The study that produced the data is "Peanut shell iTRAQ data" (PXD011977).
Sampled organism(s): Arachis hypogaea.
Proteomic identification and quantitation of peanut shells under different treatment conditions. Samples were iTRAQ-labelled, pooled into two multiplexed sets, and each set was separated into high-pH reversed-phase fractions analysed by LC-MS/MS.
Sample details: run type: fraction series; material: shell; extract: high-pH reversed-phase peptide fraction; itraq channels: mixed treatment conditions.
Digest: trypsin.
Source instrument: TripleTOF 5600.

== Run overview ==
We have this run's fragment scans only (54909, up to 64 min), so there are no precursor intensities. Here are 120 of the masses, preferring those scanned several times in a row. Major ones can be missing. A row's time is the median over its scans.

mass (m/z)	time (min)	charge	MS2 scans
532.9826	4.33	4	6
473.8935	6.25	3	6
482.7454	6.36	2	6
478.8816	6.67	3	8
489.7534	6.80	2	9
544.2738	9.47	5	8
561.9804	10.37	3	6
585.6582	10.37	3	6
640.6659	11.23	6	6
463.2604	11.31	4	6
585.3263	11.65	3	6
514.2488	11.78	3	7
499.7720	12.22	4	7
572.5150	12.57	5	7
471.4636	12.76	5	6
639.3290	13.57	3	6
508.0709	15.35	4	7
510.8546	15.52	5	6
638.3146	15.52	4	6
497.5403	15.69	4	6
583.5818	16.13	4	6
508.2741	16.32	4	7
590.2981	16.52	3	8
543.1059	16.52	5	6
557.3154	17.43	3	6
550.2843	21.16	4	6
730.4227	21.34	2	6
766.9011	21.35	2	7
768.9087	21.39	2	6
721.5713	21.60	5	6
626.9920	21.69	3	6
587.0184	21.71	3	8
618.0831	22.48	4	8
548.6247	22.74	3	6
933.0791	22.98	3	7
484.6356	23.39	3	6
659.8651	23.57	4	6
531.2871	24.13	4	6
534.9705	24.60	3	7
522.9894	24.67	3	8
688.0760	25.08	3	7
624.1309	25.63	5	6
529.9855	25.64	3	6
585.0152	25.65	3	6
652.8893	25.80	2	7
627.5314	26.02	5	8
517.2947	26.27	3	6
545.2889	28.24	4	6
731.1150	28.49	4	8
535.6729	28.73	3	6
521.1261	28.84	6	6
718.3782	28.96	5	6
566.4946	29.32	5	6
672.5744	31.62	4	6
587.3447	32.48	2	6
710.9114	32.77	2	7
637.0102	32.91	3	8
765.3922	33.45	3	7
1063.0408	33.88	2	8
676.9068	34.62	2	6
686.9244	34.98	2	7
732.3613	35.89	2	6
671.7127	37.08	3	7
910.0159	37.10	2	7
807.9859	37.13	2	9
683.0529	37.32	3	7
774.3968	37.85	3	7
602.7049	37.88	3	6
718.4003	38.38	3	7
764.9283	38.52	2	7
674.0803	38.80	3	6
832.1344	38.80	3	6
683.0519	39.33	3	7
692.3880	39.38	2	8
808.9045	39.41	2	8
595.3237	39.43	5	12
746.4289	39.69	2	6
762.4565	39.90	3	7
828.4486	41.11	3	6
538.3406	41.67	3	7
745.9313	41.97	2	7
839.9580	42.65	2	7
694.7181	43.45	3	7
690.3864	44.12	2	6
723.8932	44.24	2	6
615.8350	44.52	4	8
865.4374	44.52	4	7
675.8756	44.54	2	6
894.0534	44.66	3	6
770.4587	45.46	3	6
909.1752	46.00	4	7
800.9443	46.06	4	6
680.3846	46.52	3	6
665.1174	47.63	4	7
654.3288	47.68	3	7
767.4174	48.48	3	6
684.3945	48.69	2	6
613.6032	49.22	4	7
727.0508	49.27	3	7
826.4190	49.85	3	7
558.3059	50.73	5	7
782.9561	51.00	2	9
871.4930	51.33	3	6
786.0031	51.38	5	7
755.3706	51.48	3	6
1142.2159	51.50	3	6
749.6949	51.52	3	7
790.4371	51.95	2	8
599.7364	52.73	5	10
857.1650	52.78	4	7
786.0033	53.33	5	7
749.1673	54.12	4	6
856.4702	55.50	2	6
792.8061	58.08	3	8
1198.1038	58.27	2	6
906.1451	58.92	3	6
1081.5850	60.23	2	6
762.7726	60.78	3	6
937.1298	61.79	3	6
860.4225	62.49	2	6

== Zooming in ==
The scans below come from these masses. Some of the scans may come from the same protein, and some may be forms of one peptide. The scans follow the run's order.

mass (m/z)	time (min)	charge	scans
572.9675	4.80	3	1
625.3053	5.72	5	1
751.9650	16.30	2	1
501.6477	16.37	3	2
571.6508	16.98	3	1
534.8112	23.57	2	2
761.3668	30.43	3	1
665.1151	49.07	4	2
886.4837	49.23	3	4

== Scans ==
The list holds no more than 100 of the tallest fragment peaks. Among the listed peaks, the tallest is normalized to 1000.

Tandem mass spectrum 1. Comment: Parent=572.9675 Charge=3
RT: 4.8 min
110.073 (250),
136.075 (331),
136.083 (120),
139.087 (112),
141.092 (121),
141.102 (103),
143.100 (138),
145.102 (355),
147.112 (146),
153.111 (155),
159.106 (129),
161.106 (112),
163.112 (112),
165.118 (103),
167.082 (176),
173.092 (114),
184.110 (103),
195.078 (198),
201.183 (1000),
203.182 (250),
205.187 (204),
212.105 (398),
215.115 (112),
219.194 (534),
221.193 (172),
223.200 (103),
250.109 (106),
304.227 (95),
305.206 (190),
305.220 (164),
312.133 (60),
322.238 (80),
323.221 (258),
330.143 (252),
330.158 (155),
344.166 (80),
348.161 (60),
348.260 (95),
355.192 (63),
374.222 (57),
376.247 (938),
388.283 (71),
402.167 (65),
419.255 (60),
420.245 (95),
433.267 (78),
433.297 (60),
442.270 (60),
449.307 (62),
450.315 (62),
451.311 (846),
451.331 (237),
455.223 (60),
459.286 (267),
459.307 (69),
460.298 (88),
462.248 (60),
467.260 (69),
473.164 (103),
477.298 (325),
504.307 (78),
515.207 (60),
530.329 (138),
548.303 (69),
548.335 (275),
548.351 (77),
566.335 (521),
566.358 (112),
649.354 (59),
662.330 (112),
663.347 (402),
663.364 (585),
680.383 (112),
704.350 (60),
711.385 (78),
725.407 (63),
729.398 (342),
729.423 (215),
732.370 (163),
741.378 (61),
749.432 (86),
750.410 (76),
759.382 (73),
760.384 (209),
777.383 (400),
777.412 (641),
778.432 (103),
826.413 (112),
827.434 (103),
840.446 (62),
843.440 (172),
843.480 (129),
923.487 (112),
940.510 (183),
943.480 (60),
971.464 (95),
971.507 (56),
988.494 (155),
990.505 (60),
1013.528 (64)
Peptide candidates:
1. (itraq8)-ATADNPNYDK(itraq8)	99%
Protein: Sedoheptulose-1,7-bisphosphatase, chloroplastic (Ahy_A07g032659, A0A445C7I8)
What each peak is:
immonium Y	136.075
a1	348.260
b1	376.247
a2	449.307
y1	451.311
b2-H2O	459.286
y5-NH3++	462.248
b2	477.298
b3-H2O	530.329
b3	548.335
y2	566.335
y9-H2O++	662.330
b4	663.364
y3-H2O	711.385
y3	729.398
b5-H2O	759.382
b5-NH3	760.384
b5	777.412
y4-NH3	826.413
y4	843.440
y5-NH3	923.487
y5	940.510
b7-NH3	971.464
b7	988.494

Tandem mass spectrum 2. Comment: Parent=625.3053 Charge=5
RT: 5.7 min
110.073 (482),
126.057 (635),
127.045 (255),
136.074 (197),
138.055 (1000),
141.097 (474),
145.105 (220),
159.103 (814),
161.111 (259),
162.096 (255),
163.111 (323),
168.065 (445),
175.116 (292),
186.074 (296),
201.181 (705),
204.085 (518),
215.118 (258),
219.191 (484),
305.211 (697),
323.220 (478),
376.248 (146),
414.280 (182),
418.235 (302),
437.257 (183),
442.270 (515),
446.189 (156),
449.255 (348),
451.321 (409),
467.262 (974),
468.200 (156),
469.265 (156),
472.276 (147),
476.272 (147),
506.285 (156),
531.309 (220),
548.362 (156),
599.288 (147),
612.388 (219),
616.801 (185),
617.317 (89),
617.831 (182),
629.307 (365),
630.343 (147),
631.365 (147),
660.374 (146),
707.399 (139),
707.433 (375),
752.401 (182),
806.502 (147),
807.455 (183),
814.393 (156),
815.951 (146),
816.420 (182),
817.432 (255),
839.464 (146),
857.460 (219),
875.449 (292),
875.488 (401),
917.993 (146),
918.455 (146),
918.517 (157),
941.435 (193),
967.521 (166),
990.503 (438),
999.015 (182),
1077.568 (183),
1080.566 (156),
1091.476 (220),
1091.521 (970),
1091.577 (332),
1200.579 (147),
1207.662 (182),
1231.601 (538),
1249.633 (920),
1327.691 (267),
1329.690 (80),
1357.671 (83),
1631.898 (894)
Peptide candidates: unknown

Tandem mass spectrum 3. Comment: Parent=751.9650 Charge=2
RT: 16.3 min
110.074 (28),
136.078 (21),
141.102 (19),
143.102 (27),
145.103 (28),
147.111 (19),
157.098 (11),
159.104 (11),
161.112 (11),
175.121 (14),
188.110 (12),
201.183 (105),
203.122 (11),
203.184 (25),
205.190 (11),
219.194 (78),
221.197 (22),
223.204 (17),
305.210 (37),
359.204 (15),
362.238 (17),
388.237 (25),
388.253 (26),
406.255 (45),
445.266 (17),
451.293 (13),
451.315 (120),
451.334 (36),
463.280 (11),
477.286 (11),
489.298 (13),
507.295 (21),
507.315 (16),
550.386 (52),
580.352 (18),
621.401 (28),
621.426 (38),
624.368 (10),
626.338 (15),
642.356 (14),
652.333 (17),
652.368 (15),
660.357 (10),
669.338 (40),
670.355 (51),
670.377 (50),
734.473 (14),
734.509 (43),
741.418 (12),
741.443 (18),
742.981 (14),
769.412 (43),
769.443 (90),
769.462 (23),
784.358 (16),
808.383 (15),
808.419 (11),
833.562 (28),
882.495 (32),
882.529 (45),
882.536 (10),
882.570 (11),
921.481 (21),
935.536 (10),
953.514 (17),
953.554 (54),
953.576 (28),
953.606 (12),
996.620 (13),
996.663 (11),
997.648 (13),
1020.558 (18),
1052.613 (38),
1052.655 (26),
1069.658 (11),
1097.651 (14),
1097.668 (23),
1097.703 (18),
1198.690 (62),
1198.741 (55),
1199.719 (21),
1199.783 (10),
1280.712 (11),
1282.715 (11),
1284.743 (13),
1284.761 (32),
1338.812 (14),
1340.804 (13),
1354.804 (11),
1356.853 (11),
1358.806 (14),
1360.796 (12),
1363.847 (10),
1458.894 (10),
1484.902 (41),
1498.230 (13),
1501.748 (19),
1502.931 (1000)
Peptide candidates:
1. (itraq8)-TTYVIAVK(itraq8)	99%
Protein: Sedoheptulose-1,7-bisphosphatase, chloroplastic (Ahy_A07g032659, A0A445C7I8)
What each peak is:
immonium Y	136.078
tag ion	305.210
b1	406.255
y1	451.315
b2-H2O	489.298
b2	507.315
y2	550.386
y3	621.426
b3-H2O	652.368
b3	670.377
y4	734.509
a4	741.443
prec-H2O++	742.981
b4	769.443
y5	833.562
b5	882.529
b6-H2O	935.536
b6	953.554
y6	996.620
b7	1052.613
y7	1097.703

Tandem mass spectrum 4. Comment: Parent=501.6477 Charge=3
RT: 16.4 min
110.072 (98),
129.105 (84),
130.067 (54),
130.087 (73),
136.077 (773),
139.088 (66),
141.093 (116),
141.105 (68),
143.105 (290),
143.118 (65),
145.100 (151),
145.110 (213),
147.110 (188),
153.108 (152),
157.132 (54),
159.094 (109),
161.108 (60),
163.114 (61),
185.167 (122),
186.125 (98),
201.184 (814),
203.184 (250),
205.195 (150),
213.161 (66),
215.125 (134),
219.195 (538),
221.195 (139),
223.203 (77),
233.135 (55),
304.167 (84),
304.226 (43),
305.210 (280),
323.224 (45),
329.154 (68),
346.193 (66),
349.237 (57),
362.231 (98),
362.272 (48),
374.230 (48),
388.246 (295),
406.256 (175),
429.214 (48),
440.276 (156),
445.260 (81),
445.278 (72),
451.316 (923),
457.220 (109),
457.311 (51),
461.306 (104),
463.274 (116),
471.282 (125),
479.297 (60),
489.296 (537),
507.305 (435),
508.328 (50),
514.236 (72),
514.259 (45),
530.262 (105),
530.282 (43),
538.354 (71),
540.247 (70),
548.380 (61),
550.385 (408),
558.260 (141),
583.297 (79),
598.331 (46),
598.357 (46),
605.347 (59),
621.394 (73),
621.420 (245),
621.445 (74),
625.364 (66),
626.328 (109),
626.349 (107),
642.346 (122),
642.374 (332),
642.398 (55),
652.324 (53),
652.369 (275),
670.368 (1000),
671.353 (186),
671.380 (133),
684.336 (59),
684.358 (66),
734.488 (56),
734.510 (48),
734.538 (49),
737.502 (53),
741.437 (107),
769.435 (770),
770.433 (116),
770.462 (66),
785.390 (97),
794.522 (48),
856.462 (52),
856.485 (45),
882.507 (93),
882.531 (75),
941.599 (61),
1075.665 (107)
The same neutral mass as scan 3, at another charge and at about the same time. Recurring here: scan 3's b1, b2, b3, b4, y1, y2, y3 and y4.
Peptide candidates:
1. (itraq8)-TTYVIAVK(itraq8)	99%
Protein: Sedoheptulose-1,7-bisphosphatase, chloroplastic (Ahy_A07g032659, A0A445C7I8)
What each peak is:
immonium Y	136.077
tag ion	305.210
b1	406.256
y1	451.316
b2-H2O	489.296
b2	507.305
y2	550.385
y3	621.420
a3	642.374
b3	670.368
y4	734.510
a4	741.437
b4	769.435
b4 iso1	770.433

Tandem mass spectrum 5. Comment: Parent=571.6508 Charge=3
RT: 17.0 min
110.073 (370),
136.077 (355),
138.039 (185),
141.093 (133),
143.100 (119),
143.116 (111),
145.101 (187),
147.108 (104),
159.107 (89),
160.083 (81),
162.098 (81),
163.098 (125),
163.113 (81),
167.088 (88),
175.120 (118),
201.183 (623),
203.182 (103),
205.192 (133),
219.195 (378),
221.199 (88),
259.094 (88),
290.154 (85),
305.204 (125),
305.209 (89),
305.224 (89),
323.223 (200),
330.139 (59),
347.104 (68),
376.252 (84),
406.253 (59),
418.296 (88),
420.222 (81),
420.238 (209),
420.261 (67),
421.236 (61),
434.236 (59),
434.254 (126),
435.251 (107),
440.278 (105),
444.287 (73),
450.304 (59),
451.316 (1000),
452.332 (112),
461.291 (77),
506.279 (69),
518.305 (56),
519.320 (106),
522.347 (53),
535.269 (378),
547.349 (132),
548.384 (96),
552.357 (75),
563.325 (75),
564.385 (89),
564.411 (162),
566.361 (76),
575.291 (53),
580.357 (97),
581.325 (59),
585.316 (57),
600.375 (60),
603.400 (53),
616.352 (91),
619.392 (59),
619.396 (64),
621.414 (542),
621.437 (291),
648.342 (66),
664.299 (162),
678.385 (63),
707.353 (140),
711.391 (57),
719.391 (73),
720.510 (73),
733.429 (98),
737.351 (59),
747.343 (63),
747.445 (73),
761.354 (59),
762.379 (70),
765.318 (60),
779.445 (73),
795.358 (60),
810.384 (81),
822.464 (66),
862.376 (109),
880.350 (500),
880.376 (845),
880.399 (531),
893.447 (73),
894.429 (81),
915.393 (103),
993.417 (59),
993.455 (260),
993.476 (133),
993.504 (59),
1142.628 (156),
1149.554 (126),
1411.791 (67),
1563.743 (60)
Peptide candidates:
1. (itraq8)-DDETDIVGLK(itraq8)	99%
Protein: Aspartic proteinase (Ahy_A01g000771, A0A445EL42)
What each peak is:
tag ion	305.209
b1	420.238
y1	451.316
b2	535.269
y2	564.411
y3	621.414
b3	664.299
b4-H2O	747.343
b5-H2O	862.376
b5	880.376
b6	993.476
b8	1149.554

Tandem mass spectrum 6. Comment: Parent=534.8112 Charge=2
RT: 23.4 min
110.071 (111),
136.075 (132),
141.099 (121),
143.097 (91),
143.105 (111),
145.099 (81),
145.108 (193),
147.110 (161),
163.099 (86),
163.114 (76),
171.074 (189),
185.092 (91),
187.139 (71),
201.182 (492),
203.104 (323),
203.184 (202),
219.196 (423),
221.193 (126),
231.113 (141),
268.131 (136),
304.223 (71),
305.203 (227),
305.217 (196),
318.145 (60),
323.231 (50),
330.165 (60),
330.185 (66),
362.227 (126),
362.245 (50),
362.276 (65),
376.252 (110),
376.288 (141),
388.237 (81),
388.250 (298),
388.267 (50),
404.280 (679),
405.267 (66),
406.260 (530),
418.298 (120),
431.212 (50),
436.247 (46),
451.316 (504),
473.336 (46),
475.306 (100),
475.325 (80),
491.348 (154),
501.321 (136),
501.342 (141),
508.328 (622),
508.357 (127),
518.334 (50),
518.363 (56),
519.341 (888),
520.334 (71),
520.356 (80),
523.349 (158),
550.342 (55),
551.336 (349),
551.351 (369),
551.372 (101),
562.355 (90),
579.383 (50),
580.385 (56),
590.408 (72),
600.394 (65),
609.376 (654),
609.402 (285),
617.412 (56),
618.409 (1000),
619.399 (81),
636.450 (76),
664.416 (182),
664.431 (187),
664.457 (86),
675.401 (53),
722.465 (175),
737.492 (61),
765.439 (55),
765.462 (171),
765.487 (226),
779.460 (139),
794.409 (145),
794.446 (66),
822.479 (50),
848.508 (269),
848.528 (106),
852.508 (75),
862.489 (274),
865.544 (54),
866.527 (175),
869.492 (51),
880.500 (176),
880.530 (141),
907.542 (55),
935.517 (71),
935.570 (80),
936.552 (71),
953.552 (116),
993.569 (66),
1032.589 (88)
Peptide candidates:
1. (itraq8)-TIVFTSP	99%
Protein: DJ-1/PfpI domain-containing protein (Ahy_B08g092399, A0A444Y3Z7)
What each peak is:
y2-H2O	185.092
y2	203.104
b1	406.260
a2	491.348
b2-H2O	501.342
b2	519.341
a3	590.408
b3-H2O	600.394
b3	618.409
b4	765.487
b5-H2O	848.528
b5	866.527
b6	953.552

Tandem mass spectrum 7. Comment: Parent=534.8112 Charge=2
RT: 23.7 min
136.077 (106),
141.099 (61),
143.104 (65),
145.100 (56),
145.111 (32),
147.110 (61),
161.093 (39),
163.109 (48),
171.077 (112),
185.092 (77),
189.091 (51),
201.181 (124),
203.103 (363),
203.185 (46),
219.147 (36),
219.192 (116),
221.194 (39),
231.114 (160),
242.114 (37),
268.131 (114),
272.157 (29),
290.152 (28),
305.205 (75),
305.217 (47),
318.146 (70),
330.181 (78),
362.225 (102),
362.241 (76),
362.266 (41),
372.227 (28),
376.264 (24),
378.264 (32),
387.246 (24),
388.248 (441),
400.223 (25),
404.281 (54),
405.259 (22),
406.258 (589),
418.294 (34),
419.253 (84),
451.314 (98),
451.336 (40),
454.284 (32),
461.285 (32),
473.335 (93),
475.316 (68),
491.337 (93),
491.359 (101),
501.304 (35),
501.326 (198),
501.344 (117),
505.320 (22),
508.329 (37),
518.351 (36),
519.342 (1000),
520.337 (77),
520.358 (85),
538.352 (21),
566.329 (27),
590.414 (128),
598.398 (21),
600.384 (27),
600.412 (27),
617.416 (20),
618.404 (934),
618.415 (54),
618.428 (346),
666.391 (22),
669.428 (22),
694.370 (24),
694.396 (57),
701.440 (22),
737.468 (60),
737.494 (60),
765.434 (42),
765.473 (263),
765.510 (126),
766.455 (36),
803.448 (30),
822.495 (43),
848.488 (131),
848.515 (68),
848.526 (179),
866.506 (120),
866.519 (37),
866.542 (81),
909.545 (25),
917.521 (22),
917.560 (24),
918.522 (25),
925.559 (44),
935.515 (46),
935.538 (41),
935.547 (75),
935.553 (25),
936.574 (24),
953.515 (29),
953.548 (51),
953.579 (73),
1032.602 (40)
The same precursor as scan 6 and at about the same time. Recurring here: that scan's b1, b2, b3, b4, b5, b6 and y2.
Peptide candidates:
1. (itraq8)-TIVFTSP	98%
Protein: DJ-1/PfpI domain-containing protein (Ahy_B08g092399, A0A444Y3Z7)
What each peak is:
y2-H2O	185.092
y2	203.103
a1	378.264
b1	406.258
a2	491.337
b2-H2O	501.326
b2	519.342
a3	590.414
b3-H2O	600.412
b3	618.415
b4	765.473
b5-H2O	848.515
b5	866.519
a6	925.559
b6-H2O	935.553
b6	953.548

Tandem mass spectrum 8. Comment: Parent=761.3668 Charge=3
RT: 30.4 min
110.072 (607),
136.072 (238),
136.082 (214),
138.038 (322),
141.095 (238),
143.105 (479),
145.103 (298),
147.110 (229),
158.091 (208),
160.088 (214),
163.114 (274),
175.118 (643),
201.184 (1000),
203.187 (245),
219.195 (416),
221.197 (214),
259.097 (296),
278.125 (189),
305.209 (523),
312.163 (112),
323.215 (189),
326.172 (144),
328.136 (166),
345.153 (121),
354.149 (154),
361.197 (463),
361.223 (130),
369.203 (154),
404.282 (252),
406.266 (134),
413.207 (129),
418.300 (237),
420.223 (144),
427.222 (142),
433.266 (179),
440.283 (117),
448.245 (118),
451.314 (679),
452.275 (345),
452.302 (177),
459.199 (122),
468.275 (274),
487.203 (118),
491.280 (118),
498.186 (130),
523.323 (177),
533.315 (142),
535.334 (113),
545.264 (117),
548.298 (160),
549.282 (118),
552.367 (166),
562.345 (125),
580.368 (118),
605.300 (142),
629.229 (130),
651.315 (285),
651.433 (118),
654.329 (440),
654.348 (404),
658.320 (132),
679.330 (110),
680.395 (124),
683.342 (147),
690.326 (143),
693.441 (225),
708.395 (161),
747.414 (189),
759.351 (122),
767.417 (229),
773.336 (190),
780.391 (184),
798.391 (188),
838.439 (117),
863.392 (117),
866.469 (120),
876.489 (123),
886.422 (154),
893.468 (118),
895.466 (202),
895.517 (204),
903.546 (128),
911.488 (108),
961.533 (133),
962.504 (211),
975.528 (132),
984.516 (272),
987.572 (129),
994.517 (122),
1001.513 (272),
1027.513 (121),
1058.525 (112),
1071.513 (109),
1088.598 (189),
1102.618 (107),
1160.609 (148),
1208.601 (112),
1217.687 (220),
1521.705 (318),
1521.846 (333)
Peptide candidates:
1. (itraq8)-YADIQMANNAISAMN(deam)GHR	95%
Protein: Branchpoint-bridging protein (Ahy_B03g067390, A0A445A6N2)
What each peak is:
immonium H	110.072
y1-NH3	158.091
y1	175.118
y3	369.203
a1	440.283
b1	468.275
b3	654.348
b4	767.417
y7	773.336
y16-H2O++	863.392
y8	886.422
b5	895.466
y10	1071.513

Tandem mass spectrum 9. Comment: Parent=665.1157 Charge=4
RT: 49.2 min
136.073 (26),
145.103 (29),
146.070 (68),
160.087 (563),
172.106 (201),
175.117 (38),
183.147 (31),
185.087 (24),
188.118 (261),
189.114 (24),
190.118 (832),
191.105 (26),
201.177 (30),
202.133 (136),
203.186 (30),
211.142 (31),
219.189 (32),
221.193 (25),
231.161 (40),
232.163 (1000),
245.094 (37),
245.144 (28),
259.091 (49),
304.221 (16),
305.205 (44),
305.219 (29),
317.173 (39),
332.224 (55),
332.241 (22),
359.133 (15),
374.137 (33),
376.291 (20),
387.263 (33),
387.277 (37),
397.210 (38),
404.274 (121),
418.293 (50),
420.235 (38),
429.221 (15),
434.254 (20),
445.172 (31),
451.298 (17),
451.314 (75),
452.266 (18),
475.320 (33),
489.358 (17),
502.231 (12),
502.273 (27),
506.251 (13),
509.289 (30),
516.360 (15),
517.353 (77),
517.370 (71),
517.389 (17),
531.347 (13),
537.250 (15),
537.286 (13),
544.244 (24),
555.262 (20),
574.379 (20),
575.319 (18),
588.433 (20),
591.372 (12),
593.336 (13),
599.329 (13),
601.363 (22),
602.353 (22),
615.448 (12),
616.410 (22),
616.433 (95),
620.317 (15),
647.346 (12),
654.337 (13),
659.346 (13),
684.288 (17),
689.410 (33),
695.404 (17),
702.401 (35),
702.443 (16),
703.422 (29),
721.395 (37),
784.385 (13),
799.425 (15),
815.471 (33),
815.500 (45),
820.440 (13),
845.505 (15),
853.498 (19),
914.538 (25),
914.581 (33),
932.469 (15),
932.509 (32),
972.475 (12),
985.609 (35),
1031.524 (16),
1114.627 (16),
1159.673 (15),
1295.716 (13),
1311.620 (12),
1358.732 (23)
Peptide candidates:
1. (itraq8)-VLVPIADGTEPM(ox)EAVITVDVLR	90%
Protein: DJ-1/PfpI domain-containing protein (Ahy_B08g092399, A0A444Y3Z7)
What each peak is:
y1	175.117
a1	376.291
y3	387.277
b1	404.274
b2	517.370
a3	588.433
y5	601.363
b3	616.433
y6	702.401
y7	815.500
y8	914.581
y9	985.609
y10	1114.627
y12	1358.732

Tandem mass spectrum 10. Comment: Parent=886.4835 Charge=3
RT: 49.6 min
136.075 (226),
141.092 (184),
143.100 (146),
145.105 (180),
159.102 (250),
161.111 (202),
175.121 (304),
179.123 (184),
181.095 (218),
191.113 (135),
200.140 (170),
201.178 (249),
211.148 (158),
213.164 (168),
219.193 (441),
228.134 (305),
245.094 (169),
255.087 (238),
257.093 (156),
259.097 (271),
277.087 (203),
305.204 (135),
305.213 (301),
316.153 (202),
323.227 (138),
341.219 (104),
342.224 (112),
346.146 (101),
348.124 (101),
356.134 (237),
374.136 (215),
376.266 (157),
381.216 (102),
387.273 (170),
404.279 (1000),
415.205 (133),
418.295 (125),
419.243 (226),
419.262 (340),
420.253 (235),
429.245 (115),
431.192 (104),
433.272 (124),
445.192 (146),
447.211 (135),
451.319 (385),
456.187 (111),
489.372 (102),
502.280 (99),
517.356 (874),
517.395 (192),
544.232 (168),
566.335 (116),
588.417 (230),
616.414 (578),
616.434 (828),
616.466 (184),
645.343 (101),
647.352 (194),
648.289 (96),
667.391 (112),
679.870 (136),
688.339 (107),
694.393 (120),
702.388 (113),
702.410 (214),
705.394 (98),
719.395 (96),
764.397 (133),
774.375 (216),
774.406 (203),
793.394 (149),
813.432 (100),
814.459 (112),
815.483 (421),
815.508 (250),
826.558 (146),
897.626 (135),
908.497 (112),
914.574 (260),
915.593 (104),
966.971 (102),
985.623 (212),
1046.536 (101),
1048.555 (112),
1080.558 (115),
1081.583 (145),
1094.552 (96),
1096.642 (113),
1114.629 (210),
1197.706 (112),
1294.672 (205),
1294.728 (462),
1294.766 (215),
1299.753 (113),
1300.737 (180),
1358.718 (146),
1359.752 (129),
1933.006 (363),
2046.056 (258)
The same neutral mass as scan 9, in a different charge state and at about the same time. Shared peaks include that scan's y1, y3, y6, y7, y8, y9, y10 and y12.
Peptide candidates:
1. (itraq8)-VLVPIADGTEPM(ox)EAVITVDVLR	99%
Protein: DJ-1/PfpI domain-containing protein (Ahy_B08g092399, A0A444Y3Z7)
What each peak is:
y1	175.121
tag ion	305.213
int. TVD	316.153
int. M(ox)EA	348.124
int. EPM(ox)	374.136
y3	387.273
b1	404.279
a2	489.372
b2	517.356
b3	616.434
y12++	679.870
y6	702.410
y7	815.508
b5	826.558
y8	914.574
y9	985.623
y10-H2O	1096.642
y10	1114.629
y12-CH4SO	1294.728
b10	1299.753
y12	1358.718

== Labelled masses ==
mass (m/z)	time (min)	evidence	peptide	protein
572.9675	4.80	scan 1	(itraq8)-ATADNPNYDK(itraq8)	Sedoheptulose-1,7-bisphosphatase, chloroplastic (A0A445C7I8)
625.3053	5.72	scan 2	no label	-
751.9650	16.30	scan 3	(itraq8)-TTYVIAVK(itraq8)	Sedoheptulose-1,7-bisphosphatase, chloroplastic (A0A445C7I8)
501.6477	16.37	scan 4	(itraq8)-TTYVIAVK(itraq8)	Sedoheptulose-1,7-bisphosphatase, chloroplastic (A0A445C7I8)
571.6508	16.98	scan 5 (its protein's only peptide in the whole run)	(itraq8)-DDETDIVGLK(itraq8)	Aspartic proteinase (A0A445EL42) (rests on one peptide)
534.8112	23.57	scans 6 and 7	(itraq8)-TIVFTSP	DJ-1/PfpI domain-containing protein (A0A444Y3Z7)
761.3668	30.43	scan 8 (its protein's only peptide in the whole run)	(itraq8)-YADIQMANNAISAMN(deam)GHR	Branchpoint-bridging protein (A0A445A6N2) (rests on one peptide)
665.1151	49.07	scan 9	(itraq8)-VLVPIADGTEPM(ox)EAVITVDVLR	DJ-1/PfpI domain-containing protein (A0A444Y3Z7)
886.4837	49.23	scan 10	(itraq8)-VLVPIADGTEPM(ox)EAVITVDVLR	DJ-1/PfpI domain-containing protein (A0A444Y3Z7)

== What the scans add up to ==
- Scans 1, 3 and 4: 2 peptides of Sedoheptulose-1,7-bisphosphatase, chloroplastic (Ahy_A07g032659, A0A445C7I8). These scans cover residues 289-296 and 334-343 of its 460 residues.
- Scans 6, 7, 9 and 10: 2 peptides of DJ-1/PfpI domain-containing protein (Ahy_B08g092399, A0A444Y3Z7). These scans cover residues 46-67 and 425-431 of its 431 residues.